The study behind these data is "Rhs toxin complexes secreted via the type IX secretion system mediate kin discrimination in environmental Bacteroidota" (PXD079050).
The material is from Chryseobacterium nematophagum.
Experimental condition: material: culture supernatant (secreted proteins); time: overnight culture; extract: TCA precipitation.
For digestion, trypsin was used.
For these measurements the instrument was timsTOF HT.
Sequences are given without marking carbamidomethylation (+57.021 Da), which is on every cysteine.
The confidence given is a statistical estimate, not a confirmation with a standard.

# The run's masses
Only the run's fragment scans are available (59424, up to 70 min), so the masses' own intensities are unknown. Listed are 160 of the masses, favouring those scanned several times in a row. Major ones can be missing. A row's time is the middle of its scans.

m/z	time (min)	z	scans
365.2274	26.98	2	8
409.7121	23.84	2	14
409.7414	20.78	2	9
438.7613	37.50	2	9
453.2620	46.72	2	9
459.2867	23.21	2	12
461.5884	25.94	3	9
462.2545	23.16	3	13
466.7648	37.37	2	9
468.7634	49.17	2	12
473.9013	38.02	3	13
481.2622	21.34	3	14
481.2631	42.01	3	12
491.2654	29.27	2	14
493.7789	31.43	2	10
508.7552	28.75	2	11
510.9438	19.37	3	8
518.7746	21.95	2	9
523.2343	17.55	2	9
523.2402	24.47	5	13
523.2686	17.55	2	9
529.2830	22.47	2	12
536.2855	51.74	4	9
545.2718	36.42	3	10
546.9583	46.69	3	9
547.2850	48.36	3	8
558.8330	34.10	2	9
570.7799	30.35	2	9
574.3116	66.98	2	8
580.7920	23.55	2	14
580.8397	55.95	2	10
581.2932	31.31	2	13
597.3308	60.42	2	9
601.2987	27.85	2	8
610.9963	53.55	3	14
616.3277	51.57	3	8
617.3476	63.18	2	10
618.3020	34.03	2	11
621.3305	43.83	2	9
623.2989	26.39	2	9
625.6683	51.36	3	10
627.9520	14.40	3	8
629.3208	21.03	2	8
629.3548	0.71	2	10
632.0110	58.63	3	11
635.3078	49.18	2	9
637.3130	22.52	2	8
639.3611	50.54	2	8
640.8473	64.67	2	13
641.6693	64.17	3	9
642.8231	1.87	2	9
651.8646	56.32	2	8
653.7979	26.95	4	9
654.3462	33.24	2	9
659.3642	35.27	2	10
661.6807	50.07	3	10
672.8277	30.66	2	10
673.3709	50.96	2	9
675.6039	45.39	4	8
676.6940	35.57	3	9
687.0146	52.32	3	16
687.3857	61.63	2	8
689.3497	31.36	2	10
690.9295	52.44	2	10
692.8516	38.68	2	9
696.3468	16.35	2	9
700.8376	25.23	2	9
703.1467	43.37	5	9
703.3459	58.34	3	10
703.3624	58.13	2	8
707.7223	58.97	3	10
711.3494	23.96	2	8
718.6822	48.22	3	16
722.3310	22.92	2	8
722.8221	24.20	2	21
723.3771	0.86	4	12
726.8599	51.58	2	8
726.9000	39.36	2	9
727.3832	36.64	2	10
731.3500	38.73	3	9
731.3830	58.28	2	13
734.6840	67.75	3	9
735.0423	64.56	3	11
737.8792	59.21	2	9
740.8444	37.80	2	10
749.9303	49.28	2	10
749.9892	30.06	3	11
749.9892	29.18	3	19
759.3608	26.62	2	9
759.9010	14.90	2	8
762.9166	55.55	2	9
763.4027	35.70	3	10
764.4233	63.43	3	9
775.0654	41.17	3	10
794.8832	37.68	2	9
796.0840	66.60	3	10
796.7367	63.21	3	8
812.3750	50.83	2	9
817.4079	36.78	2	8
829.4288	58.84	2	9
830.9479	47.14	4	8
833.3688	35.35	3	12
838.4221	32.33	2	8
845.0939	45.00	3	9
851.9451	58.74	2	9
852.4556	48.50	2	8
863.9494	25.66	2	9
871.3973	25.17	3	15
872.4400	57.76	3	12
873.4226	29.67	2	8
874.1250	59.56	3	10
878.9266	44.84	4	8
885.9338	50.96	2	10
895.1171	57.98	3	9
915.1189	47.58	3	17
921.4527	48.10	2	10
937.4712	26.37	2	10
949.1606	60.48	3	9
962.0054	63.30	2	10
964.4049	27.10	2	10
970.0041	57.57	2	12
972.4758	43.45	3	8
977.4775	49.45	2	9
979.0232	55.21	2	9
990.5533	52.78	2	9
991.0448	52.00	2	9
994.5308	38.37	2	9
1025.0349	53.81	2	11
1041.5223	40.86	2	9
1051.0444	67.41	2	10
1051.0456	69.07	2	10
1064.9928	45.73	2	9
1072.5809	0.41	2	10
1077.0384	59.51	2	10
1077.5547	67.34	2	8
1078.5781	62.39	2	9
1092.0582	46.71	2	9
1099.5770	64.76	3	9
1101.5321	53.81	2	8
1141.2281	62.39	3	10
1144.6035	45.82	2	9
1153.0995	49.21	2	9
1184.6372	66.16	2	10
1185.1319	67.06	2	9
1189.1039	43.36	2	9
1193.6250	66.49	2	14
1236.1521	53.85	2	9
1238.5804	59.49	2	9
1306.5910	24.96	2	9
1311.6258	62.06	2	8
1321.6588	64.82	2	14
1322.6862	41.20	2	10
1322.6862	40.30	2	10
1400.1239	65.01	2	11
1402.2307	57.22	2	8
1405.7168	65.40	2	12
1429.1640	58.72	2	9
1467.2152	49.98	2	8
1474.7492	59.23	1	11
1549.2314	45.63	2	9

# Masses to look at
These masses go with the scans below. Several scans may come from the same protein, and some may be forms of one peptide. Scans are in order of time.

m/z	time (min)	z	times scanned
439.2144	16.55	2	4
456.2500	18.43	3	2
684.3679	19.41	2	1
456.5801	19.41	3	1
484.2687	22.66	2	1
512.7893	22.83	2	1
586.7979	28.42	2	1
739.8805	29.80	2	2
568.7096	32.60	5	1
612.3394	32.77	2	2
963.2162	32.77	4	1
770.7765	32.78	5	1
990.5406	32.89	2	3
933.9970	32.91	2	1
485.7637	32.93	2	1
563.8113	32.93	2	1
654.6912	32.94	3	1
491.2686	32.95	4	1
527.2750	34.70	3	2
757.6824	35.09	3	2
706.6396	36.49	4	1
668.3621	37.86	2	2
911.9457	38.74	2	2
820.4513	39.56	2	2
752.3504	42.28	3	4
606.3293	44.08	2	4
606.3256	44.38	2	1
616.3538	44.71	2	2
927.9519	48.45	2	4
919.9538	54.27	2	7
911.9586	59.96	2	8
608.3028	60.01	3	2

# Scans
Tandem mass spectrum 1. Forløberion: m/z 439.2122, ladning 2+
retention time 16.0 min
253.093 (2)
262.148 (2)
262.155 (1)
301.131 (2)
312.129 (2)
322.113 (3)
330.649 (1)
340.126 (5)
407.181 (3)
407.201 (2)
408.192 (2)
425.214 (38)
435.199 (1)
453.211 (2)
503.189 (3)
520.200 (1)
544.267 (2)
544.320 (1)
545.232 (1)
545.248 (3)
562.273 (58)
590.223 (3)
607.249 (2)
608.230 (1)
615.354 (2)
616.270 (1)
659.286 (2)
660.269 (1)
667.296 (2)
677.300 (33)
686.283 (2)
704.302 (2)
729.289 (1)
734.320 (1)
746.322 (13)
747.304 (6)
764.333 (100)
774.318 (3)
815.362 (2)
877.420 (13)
Interpreted peaks:
253.093  int(DH)
262.148  y2
301.131  int(HY)
322.113  int(SDH-H2O)
340.126  int(SDH)
407.201  y3-H2O
408.192  y3-NH3
425.214  y3
435.199  b4-H2O
453.211  b4
503.189  int(SDHY)
544.267  y4-H2O
545.248  y4-NH3
562.273  y4
616.270  b5
659.286  y5-H2O
660.269  y5-NH3
677.300  y5
746.322  y6-H2O
747.304  y6-NH3
764.333  y6
877.420  precursor
Match: ISDHYSR
Estimated confidence: 99%

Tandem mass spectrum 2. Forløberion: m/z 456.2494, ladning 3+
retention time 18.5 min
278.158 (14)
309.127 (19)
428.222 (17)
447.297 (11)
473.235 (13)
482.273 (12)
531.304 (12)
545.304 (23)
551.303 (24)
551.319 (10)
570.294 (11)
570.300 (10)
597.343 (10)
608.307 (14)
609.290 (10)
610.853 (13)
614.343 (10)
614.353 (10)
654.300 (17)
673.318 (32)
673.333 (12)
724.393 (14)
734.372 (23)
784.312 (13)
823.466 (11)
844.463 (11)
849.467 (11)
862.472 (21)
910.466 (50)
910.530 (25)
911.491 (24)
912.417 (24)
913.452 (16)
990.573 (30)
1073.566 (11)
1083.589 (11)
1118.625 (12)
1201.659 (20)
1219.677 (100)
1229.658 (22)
Interpreted peaks:
278.158  y2
545.304  b9++
551.303  y9-NH3++
734.372  y6
844.463  y7-H2O
862.472  y7
990.573  y8
1118.625  y9
1201.659  y10-H2O
1219.677  y10
Match: FTQKKEEVVMK
Estimated confidence: 99%

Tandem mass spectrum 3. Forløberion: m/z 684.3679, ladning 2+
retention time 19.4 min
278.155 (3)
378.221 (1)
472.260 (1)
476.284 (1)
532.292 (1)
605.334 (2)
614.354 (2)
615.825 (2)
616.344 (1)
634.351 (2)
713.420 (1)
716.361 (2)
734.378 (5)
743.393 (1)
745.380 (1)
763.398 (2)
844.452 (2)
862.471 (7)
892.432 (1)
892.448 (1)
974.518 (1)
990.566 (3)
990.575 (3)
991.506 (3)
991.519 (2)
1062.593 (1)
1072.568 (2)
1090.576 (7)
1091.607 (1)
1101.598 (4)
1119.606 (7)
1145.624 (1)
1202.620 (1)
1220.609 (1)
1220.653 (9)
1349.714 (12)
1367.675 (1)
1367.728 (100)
Relative to scan 2, this peptide measures about 0.99 Da heavier. Shared peaks include that scan's y2, y6, y7 and y8. Shifted by that mass: that scan's y9 to 1119.606, y10 to 1220.653.
Interpreted peaks:
278.155  y2
476.284  y4
605.334  y5
616.344  b5-H2O
634.351  b5
716.361  y6-H2O
734.378  y6
745.380  b6-H2O
763.398  b6
844.452  y7-H2O
862.471  y7
892.448  b7
990.566  y8
991.506  b8
1072.568  b9-H2O
1090.576  b9
1101.598  y9-H2O
1119.606  y9
1220.653  y10
1367.728  precursor
Match: FTQ(+0.98)KKEEVVMK
Estimated confidence: 99%

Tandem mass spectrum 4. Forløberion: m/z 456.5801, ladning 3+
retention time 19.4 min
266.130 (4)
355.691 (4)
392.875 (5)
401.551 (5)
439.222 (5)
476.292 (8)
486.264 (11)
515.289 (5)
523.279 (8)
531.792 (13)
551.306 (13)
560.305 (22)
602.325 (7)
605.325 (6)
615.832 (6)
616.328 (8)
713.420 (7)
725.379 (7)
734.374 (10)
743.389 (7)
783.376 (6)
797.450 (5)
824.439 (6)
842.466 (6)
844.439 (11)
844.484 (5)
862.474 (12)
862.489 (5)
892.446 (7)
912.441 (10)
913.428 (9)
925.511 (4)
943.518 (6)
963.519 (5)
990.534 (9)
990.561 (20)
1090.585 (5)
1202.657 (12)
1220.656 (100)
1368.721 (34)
Same neutral mass as scan 3, at another charge and at about the same time. The peaks in common include scan 3's b7, b9, y4, y5, y6, y7, y8 and y10.
Interpreted peaks:
476.292  y4
551.306  y9-H2O++
560.305  y9++
602.325  y10-NH3++
605.325  y5
734.374  y6
862.474  y7
892.446  b7
990.561  y8
1090.585  b9
1202.657  y10-H2O
1220.656  y10
Match: FTQ(+0.98)KKEEVVMK
Estimated confidence: 98%

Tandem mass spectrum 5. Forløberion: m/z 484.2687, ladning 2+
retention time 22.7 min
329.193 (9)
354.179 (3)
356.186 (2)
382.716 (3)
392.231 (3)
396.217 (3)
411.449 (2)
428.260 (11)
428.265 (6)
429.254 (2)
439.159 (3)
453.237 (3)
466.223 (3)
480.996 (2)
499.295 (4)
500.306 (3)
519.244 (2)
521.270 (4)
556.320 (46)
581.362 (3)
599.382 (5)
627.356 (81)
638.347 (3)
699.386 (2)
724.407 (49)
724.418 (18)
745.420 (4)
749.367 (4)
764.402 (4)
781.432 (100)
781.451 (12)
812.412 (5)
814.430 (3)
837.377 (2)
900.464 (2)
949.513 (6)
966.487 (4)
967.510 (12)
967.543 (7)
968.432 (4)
Interpreted peaks: nothing assigned
Match: unassigned

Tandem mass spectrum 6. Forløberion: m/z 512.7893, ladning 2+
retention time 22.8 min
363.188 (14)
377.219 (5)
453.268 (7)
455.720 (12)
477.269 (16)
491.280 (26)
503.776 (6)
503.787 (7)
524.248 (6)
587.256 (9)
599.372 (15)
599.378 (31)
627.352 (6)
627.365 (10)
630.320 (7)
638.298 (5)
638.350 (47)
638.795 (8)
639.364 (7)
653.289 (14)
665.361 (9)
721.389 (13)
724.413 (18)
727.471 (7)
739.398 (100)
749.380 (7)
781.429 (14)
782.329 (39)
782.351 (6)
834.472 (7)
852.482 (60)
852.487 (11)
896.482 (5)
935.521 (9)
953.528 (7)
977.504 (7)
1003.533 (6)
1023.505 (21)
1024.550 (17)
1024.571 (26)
Interpreted peaks:
363.188  y3
377.219  int(TFK)
477.269  y8++
491.280  y4
503.787  precursor-H2O++
638.350  y5
721.389  y6-H2O
739.398  y6
834.472  y7-H2O
852.482  y7
935.521  y8-H2O
953.528  y8
1024.571  precursor
Match: ATLTFKTDK
Estimated confidence: 99%

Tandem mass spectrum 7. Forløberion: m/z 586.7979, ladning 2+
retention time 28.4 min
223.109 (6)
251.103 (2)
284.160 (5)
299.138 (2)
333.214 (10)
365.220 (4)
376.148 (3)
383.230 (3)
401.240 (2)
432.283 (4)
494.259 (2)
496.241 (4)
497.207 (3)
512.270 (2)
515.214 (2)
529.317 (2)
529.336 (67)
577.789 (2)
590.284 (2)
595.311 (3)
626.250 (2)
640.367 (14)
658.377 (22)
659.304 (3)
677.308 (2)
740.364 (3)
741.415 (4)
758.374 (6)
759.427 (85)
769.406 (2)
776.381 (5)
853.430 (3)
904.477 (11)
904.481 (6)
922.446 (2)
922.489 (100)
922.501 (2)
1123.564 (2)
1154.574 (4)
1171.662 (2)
Interpreted peaks:
223.109  a2
251.103  b2
284.160  int(PVS)
333.214  y3
383.230  int(PVSV)
432.283  y4
497.207  b4-H2O
515.214  b4
529.336  y5
577.789  precursor-H2O++
626.250  b5-H2O
640.367  y6-H2O
658.377  y6
741.415  y7-H2O
759.427  y7
904.477  y8-H2O
922.489  y8
Match: SYYTEPVSVK
Estimated confidence: 99%

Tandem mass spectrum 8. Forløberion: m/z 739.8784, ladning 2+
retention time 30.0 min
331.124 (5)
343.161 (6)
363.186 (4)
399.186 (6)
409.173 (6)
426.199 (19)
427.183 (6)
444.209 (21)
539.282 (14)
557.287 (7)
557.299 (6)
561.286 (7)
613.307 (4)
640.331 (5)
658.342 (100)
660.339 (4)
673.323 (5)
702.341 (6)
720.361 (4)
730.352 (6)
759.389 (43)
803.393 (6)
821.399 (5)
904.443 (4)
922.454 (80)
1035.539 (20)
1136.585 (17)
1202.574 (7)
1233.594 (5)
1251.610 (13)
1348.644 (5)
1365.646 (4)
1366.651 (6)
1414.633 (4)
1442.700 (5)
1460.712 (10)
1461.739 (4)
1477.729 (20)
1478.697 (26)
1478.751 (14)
Interpreted peaks:
331.124  int(NDT)
343.161  b3
363.186  y3
426.199  b4-H2O
427.183  b4-NH3
444.209  b4
539.282  b5-H2O
557.287  b5
561.286  y5
640.331  y6-H2O
658.342  y6
702.341  b6-H2O
720.361  b6
759.389  y7
803.393  b7-H2O
821.399  b7
904.443  y8-H2O
922.454  y8
1035.539  y9
1136.585  y10
1233.594  y11-H2O
1251.610  y11
1348.644  y12-NH3
1365.646  y12
1366.651  y12 M+1
Match: INDTIYTPPTSEK
Estimated confidence: 99%

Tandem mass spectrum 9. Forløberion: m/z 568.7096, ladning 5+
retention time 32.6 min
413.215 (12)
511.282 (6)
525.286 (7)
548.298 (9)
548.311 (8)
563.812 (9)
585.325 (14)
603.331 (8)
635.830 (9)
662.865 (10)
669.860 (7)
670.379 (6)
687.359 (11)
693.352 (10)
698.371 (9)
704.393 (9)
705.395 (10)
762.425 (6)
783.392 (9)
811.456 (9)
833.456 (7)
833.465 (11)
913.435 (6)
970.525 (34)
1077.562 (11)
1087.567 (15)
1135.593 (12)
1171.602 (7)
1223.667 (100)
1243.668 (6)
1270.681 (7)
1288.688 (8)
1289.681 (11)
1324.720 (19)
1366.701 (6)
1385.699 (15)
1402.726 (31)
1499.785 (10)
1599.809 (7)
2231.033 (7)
Interpreted peaks:
413.215  y3
563.812  y10++
585.325  b5
603.331  y11-H2O++
662.865  y12++
693.352  b12-NH3++
762.425  y6
833.465  y7
970.525  y8
1223.667  y11
1270.681  b11-H2O
1288.688  b11
1289.681  b11 M+1
1324.720  y12
1385.699  b12-NH3
1402.726  b12
Match: KEEVVM(+15.99)KLDVTNLTPGVHAVHIHEK
Estimated confidence: 90%

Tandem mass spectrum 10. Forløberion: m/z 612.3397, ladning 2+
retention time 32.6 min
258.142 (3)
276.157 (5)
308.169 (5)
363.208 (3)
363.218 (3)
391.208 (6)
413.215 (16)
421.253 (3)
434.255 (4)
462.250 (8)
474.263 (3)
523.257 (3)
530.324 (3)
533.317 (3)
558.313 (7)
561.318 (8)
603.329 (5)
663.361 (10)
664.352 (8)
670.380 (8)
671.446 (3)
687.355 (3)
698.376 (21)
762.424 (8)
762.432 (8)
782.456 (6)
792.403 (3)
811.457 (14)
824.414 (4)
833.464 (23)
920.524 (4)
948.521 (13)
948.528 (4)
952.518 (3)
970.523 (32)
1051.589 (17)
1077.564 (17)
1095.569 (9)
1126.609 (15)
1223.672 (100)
Compared with scan 9, this peptide measures about 1615.85 Da lighter. The peaks in common include that scan's y3, y6, y7 and y8.
Interpreted peaks:
258.142  y2-H2O
276.157  y2
363.218  a4
391.208  b4
413.215  y3
434.255  a5
462.250  b5
533.317  a6
561.318  b6
603.329  precursor-H2O++
663.361  y5
670.380  a7
698.376  b7
762.424  y6
811.457  b8
833.464  y7
920.524  a9
948.521  b9
952.518  y8-H2O
970.523  y8
1051.589  y9-H2O
1077.564  b10
1126.609  y10
1223.672  precursor
Match: PGVHAVHIHEK
Estimated confidence: 99%

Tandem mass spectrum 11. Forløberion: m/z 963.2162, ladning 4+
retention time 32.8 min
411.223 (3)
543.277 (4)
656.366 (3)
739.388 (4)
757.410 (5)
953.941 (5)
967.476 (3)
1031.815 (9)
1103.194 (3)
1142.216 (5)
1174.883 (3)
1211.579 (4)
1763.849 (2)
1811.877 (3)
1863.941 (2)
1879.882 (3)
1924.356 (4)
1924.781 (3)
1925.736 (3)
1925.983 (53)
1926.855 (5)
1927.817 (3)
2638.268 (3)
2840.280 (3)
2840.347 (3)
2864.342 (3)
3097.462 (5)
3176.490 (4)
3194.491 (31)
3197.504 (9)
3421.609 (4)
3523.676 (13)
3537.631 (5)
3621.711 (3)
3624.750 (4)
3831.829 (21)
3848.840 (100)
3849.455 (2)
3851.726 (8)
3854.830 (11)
Interpreted peaks:
411.223  b4-H2O
543.277  b5
656.366  b6
739.388  b7-H2O
757.410  b7
967.476  y9
1031.815  y30+++
1103.194  y32+++
1174.883  y34+++
1211.579  b35+++
2638.268  b25
2840.280  y27
3176.490  y31-H2O
3194.491  y31
3421.609  b33
3621.711  y35
Match: LDVTNLTPGVHAVHIHEKGDCSAADGTSTGGHWNPAK
Estimated confidence: 90%

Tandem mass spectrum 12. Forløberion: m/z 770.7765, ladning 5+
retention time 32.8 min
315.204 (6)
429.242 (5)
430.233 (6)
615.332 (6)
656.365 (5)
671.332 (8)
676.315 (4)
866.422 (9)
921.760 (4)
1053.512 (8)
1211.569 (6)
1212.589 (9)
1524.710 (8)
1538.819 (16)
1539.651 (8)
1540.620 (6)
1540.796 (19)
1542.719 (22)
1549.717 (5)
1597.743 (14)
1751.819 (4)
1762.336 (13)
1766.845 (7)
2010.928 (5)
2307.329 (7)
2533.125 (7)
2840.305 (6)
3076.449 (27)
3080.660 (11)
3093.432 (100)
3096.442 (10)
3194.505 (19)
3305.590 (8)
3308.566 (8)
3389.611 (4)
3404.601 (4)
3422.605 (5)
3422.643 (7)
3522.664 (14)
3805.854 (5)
The same neutral mass as scan 11, in a different charge state and at about the same time. The peaks in common include scan 11's b6, b35+++, y27 and y31.
Interpreted peaks:
315.204  y3
429.242  b4
430.233  int(TNLT)
615.332  y5
656.365  b6
866.422  y8
1211.569  b35+++
1212.589  y12
1549.717  b31++
1597.743  y31++
2533.125  y24
2840.305  y27
3076.449  y30-NH3
3093.432  y30
3194.505  y31
3404.601  b33-NH3
3522.664  y34
Match: LDVTNLTPGVHAVHIHEKGDCSAADGTSTGGHWNPAK
Estimated confidence: 90%

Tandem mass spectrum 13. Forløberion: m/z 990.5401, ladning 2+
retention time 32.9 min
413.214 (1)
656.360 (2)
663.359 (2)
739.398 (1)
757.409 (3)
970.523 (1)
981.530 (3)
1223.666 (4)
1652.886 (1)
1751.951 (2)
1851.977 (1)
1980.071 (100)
Against scan 10, this peptide measures about 756.40 Da heavier. Recurring here: scan 10's y3, y5 and y8.
Interpreted peaks:
413.214  y3
656.360  b6
663.359  y5
739.398  b7-H2O
757.409  b7
970.523  y8
981.530  precursor-H2O++
1223.666  y11
1652.886  y15
1751.951  y16
1980.071  precursor
Match: LDVTNLTPGVHAVHIHEK
Estimated confidence: 90%

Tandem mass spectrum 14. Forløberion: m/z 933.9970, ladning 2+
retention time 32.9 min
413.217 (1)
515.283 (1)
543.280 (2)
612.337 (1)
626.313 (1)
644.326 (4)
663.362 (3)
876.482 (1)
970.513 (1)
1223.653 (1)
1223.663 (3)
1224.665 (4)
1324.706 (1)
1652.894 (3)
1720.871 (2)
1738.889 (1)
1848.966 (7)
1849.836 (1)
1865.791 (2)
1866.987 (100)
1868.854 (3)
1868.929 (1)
Compared with scan 13, the neutral mass is about 113.09 Da lighter. Recurring here: scan 13's y3, y5, y8, y11 and y15. Moved by the same mass: that scan's b6 to 543.280 (b5 here), b7 to 644.326 (b6 here).
Interpreted peaks:
413.217  y3
515.283  a5
543.280  b5
612.337  y11++
626.313  b6-H2O
644.326  b6
663.362  y5
876.482  y16++
970.513  y8
1223.663  y11
1224.665  y11 M+1
1324.706  y12
1652.894  y15
1720.871  b16
1866.987  precursor
Match: DVTNLTPGVHAVHIHEK
Estimated confidence: 99%

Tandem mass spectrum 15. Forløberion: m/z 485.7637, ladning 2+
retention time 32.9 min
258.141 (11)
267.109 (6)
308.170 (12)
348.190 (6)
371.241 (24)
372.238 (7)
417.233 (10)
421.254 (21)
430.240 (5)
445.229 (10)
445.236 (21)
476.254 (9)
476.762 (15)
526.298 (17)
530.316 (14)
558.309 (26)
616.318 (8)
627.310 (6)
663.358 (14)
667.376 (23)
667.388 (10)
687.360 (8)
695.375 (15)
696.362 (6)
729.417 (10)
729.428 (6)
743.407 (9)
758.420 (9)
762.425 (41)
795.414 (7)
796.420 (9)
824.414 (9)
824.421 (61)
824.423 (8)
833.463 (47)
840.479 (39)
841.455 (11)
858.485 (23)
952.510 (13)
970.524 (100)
Compared with scan 10, the neutral mass is about 253.15 Da lighter. Recurring here: that scan's y5, y6 and y7. Moved by the same mass: that scan's b6 to 308.170 (b3 here), b7 to 445.229 (b4 here), b8 to 558.309 (b5 here), b9 to 695.375 (b6 here), b10 to 824.414 (b7 here).
Interpreted peaks:
258.141  y2-H2O
308.170  b3
348.190  b6++
417.233  y7++
421.254  int(AVHI)
445.229  b4
476.762  precursor-H2O++
526.298  y4
530.316  a5
558.309  b5
663.358  y5
667.376  a6
695.375  b6
762.425  y6
796.420  a7
824.414  b7
833.463  y7
970.524  precursor
Match: HAVHIHEK
Estimated confidence: 99%

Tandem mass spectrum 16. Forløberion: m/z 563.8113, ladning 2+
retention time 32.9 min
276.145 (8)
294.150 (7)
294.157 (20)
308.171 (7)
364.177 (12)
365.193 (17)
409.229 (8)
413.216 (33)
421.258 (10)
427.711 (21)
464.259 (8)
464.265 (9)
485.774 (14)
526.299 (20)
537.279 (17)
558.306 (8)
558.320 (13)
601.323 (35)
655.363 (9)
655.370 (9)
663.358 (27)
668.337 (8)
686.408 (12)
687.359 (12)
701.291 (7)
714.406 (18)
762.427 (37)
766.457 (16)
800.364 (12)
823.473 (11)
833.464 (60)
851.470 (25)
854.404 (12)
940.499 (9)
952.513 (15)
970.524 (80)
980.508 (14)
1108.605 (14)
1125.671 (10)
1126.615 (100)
Against scan 10, this peptide measures about 97.06 Da lighter. The peaks in common include that scan's y3, y5, y6, y7 and y8. Moved by the same mass: scan 10's b4 to 294.157 (b3 here), b5 to 365.193 (b4 here), b6 to 464.259 (b5 here), b7 to 601.323 (b6 here), b8 to 714.406 (b7 here).
Interpreted peaks:
276.145  b3-H2O
294.157  b3
308.171  int(VHA)
365.193  b4
413.216  y3
421.258  int(AVHI)
464.259  b5
526.299  y4
601.323  b6
663.358  y5
686.408  a7
714.406  b7
762.427  y6
823.473  a8
833.464  y7
851.470  b8
952.513  y8-H2O
970.524  y8
980.508  b9
1126.615  precursor
Match: GVHAVHIHEK
Estimated confidence: 99%

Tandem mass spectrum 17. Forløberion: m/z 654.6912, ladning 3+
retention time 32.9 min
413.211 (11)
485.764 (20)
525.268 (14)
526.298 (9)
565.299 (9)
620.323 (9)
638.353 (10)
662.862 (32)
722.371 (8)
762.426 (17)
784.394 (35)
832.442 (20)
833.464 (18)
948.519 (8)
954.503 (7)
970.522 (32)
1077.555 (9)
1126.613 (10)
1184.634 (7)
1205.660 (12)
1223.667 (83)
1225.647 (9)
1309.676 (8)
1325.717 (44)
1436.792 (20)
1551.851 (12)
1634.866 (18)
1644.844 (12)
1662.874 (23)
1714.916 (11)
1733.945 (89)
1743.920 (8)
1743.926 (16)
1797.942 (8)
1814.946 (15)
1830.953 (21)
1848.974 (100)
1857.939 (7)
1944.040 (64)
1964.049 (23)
Compared with scan 13, the neutral mass is about 18.01 Da lighter. Recurring here: that scan's y3, y8 and y11. Shifted by that mass: scan 13's b6 to 638.353, y15 to 1634.866, y16 to 1733.945.
Interpreted peaks:
413.211  y3
485.764  y8++
525.268  b5
526.298  y4
565.299  b11++
638.353  b6
662.862  y12++
722.371  b7-NH3
762.426  y6
833.464  y7
970.522  y8
1126.613  y10
1205.660  y11-H2O
1223.667  y11
1551.851  y14
1634.866  y15
1733.945  y16
1797.942  b17-H2O
1830.953  y17-H2O
1848.974  y17
Match: LDVT(-18.01)NLTPGVHAVHIHEK
Estimated confidence: 55%
Alternatives: LD(-18.01)VTNLTPGVHAVHIHEK, 30%
The doubt is over which residue is modified.

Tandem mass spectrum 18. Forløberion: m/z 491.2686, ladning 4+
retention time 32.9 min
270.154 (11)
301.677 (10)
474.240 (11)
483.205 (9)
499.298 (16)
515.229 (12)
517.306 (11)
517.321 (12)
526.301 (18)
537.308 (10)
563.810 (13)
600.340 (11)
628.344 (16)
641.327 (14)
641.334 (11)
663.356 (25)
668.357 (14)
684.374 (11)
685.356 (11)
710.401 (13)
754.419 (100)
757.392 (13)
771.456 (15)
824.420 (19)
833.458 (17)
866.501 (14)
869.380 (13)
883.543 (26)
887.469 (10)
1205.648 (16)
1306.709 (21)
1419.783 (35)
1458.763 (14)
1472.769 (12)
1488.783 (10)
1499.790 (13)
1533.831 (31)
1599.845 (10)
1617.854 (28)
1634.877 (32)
Interpreted peaks:
526.301  y4
563.810  y10++
663.356  y5
710.401  y13++
833.458  y7
1205.648  y11-H2O
1306.709  y12
1419.783  y13
1533.831  y14
1617.854  y15-NH3
1634.877  y15
Match: LDVTNLT(-18.01)PGVHAVHIHEK
Estimated confidence: 30%

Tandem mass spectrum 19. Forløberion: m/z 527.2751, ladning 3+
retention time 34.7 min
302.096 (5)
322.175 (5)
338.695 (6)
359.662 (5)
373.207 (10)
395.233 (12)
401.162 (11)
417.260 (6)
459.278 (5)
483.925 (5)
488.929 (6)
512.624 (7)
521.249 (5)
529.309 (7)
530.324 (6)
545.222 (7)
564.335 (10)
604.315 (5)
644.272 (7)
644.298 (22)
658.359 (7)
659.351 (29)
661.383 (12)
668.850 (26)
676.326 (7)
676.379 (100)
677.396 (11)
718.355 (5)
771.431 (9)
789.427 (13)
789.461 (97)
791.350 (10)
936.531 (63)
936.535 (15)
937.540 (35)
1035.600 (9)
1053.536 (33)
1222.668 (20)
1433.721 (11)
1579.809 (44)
Interpreted peaks:
302.096  int(DGQ(+0.98))
338.695  y5++
373.207  y3
395.233  y6++
417.260  int(LFR)
529.309  y4
545.222  b5
604.315  b10++
644.298  b6
658.359  y5-H2O
659.351  y5-NH3
668.850  y11++
676.379  y5
789.461  y6
791.350  b7
936.531  y7
937.540  y7 M+1
1035.600  y8
1433.721  b12
1579.809  precursor
Match: DKDGQ(+0.98)VFLFRPEK
Estimated confidence: 95%

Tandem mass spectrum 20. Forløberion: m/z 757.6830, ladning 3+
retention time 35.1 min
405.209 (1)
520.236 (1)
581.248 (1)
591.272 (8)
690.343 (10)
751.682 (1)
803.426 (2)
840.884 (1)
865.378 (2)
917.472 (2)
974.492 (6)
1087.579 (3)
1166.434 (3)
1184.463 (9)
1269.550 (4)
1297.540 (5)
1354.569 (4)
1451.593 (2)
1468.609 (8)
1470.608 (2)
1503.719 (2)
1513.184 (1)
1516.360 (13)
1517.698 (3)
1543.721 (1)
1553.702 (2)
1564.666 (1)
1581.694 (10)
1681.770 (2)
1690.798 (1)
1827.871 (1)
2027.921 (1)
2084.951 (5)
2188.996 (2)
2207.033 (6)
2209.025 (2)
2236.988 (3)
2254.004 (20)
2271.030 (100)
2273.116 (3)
Interpreted peaks:
405.209  y4
520.236  y5
581.248  b5
591.272  y6
690.343  y7
751.682  precursor-H2O+++
803.426  y8
840.884  b15++
865.378  b7
917.472  y9
974.492  y10
1087.579  y11
1184.463  b10
1269.550  a11
1297.540  b11
1354.569  b12
1451.593  b13-NH3
1468.609  b13
1517.698  b14-CH4SO
1543.721  y15
1553.702  a14
1564.666  b14-NH3
1581.694  b14
1690.798  y16
2027.921  y19
2084.951  y20
2271.030  precursor
Match: WGAEHFHM(+15.99)GDIGNLVADNSGK
Estimated confidence: 99%

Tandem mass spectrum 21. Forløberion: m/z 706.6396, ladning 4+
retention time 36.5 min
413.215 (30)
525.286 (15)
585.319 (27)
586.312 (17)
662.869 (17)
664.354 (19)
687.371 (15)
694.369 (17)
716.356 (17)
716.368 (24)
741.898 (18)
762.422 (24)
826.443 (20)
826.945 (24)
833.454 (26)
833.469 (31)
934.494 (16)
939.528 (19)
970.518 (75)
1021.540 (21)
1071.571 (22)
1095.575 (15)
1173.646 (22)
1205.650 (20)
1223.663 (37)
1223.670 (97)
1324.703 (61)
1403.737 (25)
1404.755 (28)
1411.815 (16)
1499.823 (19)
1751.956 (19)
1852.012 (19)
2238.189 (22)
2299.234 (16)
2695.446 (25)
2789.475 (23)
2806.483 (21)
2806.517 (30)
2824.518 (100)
Against scan 9, the neutral mass is about 15.98 Da lighter. Shared peaks include that scan's b5, y3, y6, y7, y8, y11, y12 and y12++.
Interpreted peaks:
413.215  y3
585.319  b5
586.312  b10++
662.869  y12++
664.354  b18+++
716.368  b6
741.898  b13-NH3++
762.422  y6
826.443  b7-H2O
826.945  y15++
833.469  y7
939.528  b8-H2O
970.518  y8
1205.650  y11-H2O
1223.663  y11
1324.703  y12
1499.823  b13
1751.956  y16
2695.446  y24
Match: KEEVVMKLDVTNLTPGVHAVHIHEK
Estimated confidence: 90%

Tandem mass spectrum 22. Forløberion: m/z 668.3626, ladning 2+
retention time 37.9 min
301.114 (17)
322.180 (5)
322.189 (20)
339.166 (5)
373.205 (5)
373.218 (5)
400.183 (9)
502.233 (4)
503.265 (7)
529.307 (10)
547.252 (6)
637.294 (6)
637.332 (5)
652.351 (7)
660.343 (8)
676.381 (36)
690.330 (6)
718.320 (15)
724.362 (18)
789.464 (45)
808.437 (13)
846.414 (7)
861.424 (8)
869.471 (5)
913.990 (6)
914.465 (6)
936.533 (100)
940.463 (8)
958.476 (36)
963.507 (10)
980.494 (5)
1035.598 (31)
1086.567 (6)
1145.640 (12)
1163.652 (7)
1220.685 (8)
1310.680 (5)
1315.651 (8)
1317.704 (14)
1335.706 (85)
Compared with scan 19, the neutral mass is about 244.09 Da lighter. The peaks in common include scan 19's y3, y4, y5, y6, y7 and y8. Shifted by that mass: that scan's b7 to 547.252 (b5 here).
Interpreted peaks:
301.114  b3
373.205  y3
400.183  b4
529.307  y4
547.252  b5
660.343  b6
676.381  y5
789.464  y6
936.533  y7
963.507  b8
1035.598  y8
1145.640  y9-H2O
1163.652  y9
1220.685  y10
1335.706  precursor
Match: DGQVFLFRPEK
Estimated confidence: 99%

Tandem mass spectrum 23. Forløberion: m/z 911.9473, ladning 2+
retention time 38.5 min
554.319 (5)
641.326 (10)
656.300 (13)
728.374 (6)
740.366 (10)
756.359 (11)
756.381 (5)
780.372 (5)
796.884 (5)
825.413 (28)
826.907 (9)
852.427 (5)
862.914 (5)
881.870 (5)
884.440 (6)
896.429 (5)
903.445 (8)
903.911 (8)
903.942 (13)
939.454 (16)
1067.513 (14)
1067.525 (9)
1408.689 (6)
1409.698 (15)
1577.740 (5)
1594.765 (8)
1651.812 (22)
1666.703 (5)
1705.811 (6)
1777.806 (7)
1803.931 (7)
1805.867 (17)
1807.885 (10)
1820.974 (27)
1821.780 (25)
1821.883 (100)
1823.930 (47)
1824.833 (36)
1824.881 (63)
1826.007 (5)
Interpreted peaks:
641.326  y5
728.374  y6
756.359  b6
825.413  y7
884.440  b7
903.445  precursor-NH3++
903.942  precursor-NH3++ M+1
939.454  y8
1067.513  y9
1408.689  y12
1577.740  y13-NH3
1594.765  y13
Match: LDWQNVQNPSPAYYK
Estimated confidence: 99%

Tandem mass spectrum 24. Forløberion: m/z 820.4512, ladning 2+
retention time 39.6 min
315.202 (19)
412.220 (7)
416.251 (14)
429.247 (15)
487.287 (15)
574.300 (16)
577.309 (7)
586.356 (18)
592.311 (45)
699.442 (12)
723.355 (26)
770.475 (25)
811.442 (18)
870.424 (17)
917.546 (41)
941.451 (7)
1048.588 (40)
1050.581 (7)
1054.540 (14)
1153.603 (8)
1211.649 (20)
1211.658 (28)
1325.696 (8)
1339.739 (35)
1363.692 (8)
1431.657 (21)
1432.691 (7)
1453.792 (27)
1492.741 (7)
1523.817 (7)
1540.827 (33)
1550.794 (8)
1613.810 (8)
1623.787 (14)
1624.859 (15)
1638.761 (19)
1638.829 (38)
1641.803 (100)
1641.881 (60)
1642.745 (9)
Interpreted peaks:
315.202  y3
412.220  b4-NH3
416.251  y4
429.247  b4
487.287  y5
574.300  b5-H2O
577.309  b10++
586.356  y6
592.311  b5
699.442  y7
723.355  b6
770.475  y8
811.442  precursor-H2O++
870.424  b7
917.546  y9
941.451  b8
1048.588  y10
1054.540  b9
1153.603  b10
1211.649  y11
1325.696  b12
1339.739  y12
1453.792  y13
1523.817  y14-NH3
1540.827  y14
Match: VSNKYMFAIVATPAK
Estimated confidence: 99%

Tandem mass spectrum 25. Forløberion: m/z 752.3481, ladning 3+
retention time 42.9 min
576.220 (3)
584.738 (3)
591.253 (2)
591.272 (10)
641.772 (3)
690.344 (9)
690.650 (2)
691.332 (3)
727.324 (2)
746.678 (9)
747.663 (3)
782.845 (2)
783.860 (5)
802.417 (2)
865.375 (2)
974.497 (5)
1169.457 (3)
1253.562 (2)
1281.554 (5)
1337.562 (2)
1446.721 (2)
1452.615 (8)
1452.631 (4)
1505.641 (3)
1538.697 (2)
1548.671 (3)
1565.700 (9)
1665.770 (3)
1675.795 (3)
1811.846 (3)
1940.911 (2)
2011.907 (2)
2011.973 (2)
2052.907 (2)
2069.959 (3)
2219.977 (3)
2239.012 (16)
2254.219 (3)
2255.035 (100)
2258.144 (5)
Against scan 20, this peptide measures about 16.00 Da lighter. Shared peaks include that scan's b7, y6, y7 and y10. Shifted by that mass: that scan's b11 to 1281.554, b13 to 1452.615, b14 to 1565.700, y19 to 2011.907.
Interpreted peaks:
584.738  b10++
591.272  y6
690.344  y7
746.678  precursor-NH3+++
865.375  b7
974.497  y10
1253.562  a11
1281.554  b11
1452.615  b13
1548.671  b14-NH3
1565.700  b14
1811.846  y17
1940.911  y18
2011.907  y19
2255.035  precursor
Match: WGAEHFHMGDIGNLVADNSGK
Estimated confidence: 90%

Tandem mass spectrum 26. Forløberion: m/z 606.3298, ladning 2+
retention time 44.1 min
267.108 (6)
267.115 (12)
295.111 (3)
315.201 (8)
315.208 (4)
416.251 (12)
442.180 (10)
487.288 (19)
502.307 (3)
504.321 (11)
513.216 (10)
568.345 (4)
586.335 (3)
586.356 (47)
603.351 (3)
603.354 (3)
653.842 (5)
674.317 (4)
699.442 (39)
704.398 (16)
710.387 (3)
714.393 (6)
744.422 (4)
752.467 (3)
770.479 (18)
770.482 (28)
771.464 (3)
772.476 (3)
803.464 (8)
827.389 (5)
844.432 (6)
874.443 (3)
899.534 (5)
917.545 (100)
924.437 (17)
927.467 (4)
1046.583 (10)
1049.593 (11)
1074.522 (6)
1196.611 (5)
Compared with scan 24, this peptide measures about 428.24 Da lighter. The peaks in common include that scan's y3, y4, y5, y6, y7, y8 and y9. Shifted by that mass: scan 24's b6 to 295.111 (b2 here), b7 to 442.180 (b3 here), b8 to 513.216 (b4 here).
Interpreted peaks:
267.115  a2
295.111  b2
315.201  y3
416.251  y4
442.180  b3
487.288  y5
513.216  b4
568.345  y6-H2O
586.356  y6
699.442  y7
752.467  y8-H2O
770.479  y8
899.534  y9-H2O
917.545  y9
Match: YMFAIVATPAK
Estimated confidence: 99%
Probable co-eluting peptide: LQSAIEMDKVAEPFIK/3 at m/z 607.00, with y4 504.321, y6 704.398, y7 803.464, y9 1046.583

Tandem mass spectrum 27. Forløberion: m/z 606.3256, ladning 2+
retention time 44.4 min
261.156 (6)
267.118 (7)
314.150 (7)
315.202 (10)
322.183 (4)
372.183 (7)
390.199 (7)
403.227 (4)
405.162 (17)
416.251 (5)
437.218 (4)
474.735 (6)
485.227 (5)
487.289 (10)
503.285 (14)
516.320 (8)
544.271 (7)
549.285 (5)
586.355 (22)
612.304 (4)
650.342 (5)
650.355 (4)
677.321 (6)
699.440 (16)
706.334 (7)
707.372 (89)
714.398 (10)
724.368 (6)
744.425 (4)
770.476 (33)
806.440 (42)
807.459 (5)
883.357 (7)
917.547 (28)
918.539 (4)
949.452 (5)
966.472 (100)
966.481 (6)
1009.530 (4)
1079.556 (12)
The same precursor as scan 26 and at about the same time. Recurring here: scan 26's y3, y4, y5, y6, y7, y8 and y9.
Interpreted peaks:
267.118  a2
315.202  y3
416.251  y4
487.289  y5
586.355  y6
699.440  y7
770.476  y8
917.547  y9
Match: YMFAIVATPAK
Estimated confidence: 99%

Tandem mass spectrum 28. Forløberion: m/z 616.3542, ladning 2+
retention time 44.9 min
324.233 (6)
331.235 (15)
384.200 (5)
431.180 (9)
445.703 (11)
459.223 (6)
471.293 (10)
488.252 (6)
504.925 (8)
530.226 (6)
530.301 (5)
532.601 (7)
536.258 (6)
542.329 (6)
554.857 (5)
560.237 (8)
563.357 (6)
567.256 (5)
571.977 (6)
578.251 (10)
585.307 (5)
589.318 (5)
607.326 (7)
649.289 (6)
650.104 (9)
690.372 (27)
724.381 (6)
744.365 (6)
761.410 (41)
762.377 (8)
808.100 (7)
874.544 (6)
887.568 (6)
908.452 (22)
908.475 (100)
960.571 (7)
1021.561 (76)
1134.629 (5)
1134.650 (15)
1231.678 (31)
Interpreted peaks:
324.233  b3
331.235  y3
431.180  int(ATEE)
471.293  b4
542.329  b5
589.318  y5
690.372  y6
744.365  y7-NH3
761.410  y7
908.475  y8
1021.561  y9
1134.650  y10
Match: PLIFATEEALK
Estimated confidence: 99%

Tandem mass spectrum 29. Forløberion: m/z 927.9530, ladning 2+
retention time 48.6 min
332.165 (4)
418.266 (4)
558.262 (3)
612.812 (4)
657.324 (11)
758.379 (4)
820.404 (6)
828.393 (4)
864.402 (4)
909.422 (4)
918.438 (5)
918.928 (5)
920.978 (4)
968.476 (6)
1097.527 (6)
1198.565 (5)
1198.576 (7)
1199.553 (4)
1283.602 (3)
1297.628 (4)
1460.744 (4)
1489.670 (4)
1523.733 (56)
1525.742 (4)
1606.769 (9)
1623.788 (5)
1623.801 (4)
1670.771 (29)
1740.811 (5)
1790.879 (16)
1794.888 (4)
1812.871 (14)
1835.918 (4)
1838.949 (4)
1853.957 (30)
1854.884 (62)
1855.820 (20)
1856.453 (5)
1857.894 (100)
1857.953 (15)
Interpreted peaks:
332.165  b3
558.262  b5
657.324  b6
758.379  b7
968.476  y8
1097.527  y9
1198.565  y10
1297.628  y11
1523.733  y13
1606.769  y14-CH4SO
1670.771  y14
1854.884  precursor
Match: LAM(+15.99)PEVTEEM(+15.99)FLDGLK
Estimated confidence: 90%

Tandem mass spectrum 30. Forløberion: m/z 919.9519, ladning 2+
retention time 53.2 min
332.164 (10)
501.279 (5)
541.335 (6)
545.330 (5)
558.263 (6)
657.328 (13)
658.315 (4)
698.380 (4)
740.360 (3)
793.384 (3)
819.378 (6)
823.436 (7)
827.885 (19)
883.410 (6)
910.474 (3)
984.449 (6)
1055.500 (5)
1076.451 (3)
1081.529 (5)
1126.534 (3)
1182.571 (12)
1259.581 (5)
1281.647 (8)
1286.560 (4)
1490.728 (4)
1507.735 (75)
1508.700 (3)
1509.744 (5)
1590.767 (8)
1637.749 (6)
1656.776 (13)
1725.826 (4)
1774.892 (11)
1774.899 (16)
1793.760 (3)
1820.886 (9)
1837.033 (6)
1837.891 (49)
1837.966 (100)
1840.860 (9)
Relative to scan 29, the neutral mass is about 16.00 Da lighter. Recurring here: that scan's b3, b5 and b6. Shifted by that mass: that scan's y9 to 1081.529, y10 to 1182.571, y11 to 1281.647, y13 to 1507.735.
Interpreted peaks:
332.164  b3
545.330  y5
558.263  b5
657.328  b6
740.360  b7-H2O
819.378  y14-NH3++
823.436  y7
827.885  y14++
1081.529  y9
1182.571  y10
1281.647  y11
1490.728  y13-NH3
1507.735  y13
1590.767  y14-CH4SO
1637.749  y14-NH3
1725.826  y15
Match: LAM(+15.99)PEVTEEMFLDGLK
Estimated confidence: 99%

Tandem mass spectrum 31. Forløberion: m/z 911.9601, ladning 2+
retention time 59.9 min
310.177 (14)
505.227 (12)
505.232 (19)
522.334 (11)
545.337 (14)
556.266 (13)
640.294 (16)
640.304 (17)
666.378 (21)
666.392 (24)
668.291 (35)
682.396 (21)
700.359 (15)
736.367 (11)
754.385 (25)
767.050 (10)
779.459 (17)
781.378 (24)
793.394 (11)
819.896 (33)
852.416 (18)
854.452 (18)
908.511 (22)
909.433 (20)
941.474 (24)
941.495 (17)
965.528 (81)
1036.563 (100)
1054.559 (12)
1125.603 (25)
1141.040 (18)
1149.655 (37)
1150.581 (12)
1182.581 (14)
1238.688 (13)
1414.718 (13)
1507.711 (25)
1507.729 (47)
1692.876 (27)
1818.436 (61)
Against scan 30, the neutral mass is about 15.98 Da lighter. Shared peaks include scan 30's y5, y10 and y13. Moved by the same mass, divided by the ion's charge: scan 30's y14++ to 819.896.
Interpreted peaks:
545.337  y5
754.385  y13++
819.896  y14++
1182.581  y10
1507.729  y13
Match: LAMPEVTEEMFLDGLK
Estimated confidence: 90%

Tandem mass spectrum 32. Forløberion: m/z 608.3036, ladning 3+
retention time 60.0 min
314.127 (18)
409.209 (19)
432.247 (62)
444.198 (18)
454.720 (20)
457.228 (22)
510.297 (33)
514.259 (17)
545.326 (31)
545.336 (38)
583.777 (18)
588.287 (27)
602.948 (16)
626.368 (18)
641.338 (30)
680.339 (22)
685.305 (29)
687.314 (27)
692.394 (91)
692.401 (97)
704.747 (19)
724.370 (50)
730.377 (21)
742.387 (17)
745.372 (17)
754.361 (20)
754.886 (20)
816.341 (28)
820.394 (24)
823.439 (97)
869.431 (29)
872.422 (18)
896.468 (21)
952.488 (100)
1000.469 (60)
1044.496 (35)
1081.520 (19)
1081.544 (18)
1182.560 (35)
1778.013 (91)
Relative to scan 30, the neutral mass is about 16.00 Da lighter. Recurring here: scan 30's y5, y7, y9 and y10. Shifted by that mass: scan 30's b6 to 641.338.
Interpreted peaks:
432.247  y4
545.326  y5
641.338  b6
685.305  int(PEVTEE)
692.401  y6
724.370  b7-H2O
742.387  b7
745.372  y13-H2O++
754.361  y13++
823.439  y7
952.488  y8
1000.469  b9
1081.520  y9
1182.560  y10
Match: LAMPEVTEEMFLDGLK
Estimated confidence: 99%

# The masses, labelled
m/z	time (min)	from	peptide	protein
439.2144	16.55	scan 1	ISDHYSR	Branched-chain-amino-acid aminotransferase (A0A3M7LCS0)
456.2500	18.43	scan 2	FTQKKEEVVMK	Superoxide dismutase family protein (A0A3M7TDQ3)
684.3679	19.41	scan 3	FTQ(+0.98)KKEEVVMK	Superoxide dismutase family protein (A0A3M7TDQ3)
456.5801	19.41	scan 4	FTQ(+0.98)KKEEVVMK	Superoxide dismutase family protein (A0A3M7TDQ3)
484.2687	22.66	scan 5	unknown	-
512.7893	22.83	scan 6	ATLTFKTDK	Superoxide dismutase family protein (A0A3M7TDQ3)
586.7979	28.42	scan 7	SYYTEPVSVK	Branched-chain-amino-acid aminotransferase (A0A3M7LCS0)
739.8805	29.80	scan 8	INDTIYTPPTSEK	Branched-chain-amino-acid aminotransferase (A0A3M7LCS0)
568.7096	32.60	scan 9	KEEVVM(+15.99)KLDVTNLTPGVHAVHIHEK	Superoxide dismutase family protein (A0A3M7TDQ3)
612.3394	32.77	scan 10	PGVHAVHIHEK	Superoxide dismutase family protein (A0A3M7TDQ3)
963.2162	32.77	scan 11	LDVTNLTPGVHAVHIHEKGDCSAADGTSTGGHWNPAK	Superoxide dismutase family protein (A0A3M7TDQ3)
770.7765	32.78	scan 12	LDVTNLTPGVHAVHIHEKGDCSAADGTSTGGHWNPAK	Superoxide dismutase family protein (A0A3M7TDQ3)
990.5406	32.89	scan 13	LDVTNLTPGVHAVHIHEK	Superoxide dismutase family protein (A0A3M7TDQ3)
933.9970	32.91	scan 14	DVTNLTPGVHAVHIHEK	Superoxide dismutase family protein (A0A3M7TDQ3)
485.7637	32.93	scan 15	HAVHIHEK	Superoxide dismutase family protein (A0A3M7TDQ3)
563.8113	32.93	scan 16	GVHAVHIHEK	Superoxide dismutase family protein (A0A3M7TDQ3)
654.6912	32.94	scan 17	LDVT(-18.01)NLTPGVHAVHIHEK (site uncertain)	Superoxide dismutase family protein (A0A3M7TDQ3)
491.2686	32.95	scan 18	LDVTNLT(-18.01)PGVHAVHIHEK (only a guess)	Superoxide dismutase family protein (A0A3M7TDQ3), if the peptide is right
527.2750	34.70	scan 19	DKDGQ(+0.98)VFLFRPEK	Branched-chain-amino-acid aminotransferase (A0A3M7LCS0)
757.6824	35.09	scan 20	WGAEHFHM(+15.99)GDIGNLVADNSGK	Superoxide dismutase family protein (A0A3M7TDQ3)
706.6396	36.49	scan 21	KEEVVMKLDVTNLTPGVHAVHIHEK	Superoxide dismutase family protein (A0A3M7TDQ3)
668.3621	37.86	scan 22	DGQVFLFRPEK	Branched-chain-amino-acid aminotransferase (A0A3M7LCS0)
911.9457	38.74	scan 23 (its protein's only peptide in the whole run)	LDWQNVQNPSPAYYK	TonB-dependent receptor (A0A3M7TD79) (rests on one peptide)
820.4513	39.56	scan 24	VSNKYMFAIVATPAK	Branched-chain-amino-acid aminotransferase (A0A3M7LCS0)
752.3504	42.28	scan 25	WGAEHFHMGDIGNLVADNSGK	Superoxide dismutase family protein (A0A3M7TDQ3)
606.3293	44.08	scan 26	YMFAIVATPAK	Branched-chain-amino-acid aminotransferase (A0A3M7LCS0)
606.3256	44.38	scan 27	YMFAIVATPAK	Branched-chain-amino-acid aminotransferase (A0A3M7LCS0)
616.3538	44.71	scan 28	PLIFATEEALK	Branched-chain-amino-acid aminotransferase (A0A3M7LCS0)
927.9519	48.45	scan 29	LAM(+15.99)PEVTEEM(+15.99)FLDGLK	Branched-chain-amino-acid aminotransferase (A0A3M7LCS0)
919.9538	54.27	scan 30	LAM(+15.99)PEVTEEMFLDGLK	Branched-chain-amino-acid aminotransferase (A0A3M7LCS0)
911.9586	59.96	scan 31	LAMPEVTEEMFLDGLK	Branched-chain-amino-acid aminotransferase (A0A3M7LCS0)
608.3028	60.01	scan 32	LAMPEVTEEMFLDGLK	Branched-chain-amino-acid aminotransferase (A0A3M7LCS0)

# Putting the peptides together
- Scans 1, 7, 8, 19, 22, 24, 26, 27, 28, 29, 30, 31 and 32: 9 peptides of Branched-chain-amino-acid aminotransferase (D1632_09780, A0A3M7LCS0). These scans cover residues 74-86, 98-113, 135-145, 148-179 and 235-247 of its 357 residues.
- Scans 2, 3, 4, 6, 9, 10, 11, 12, 13, 14, 15, 16, 17, 20, 21 and 25: 10 peptides of Superoxide dismutase family protein (D1631_03185, A0A3M7TDQ3). These scans cover residues 41-88 and 94-123 of its 167 residues. Scan 18 may belong here too.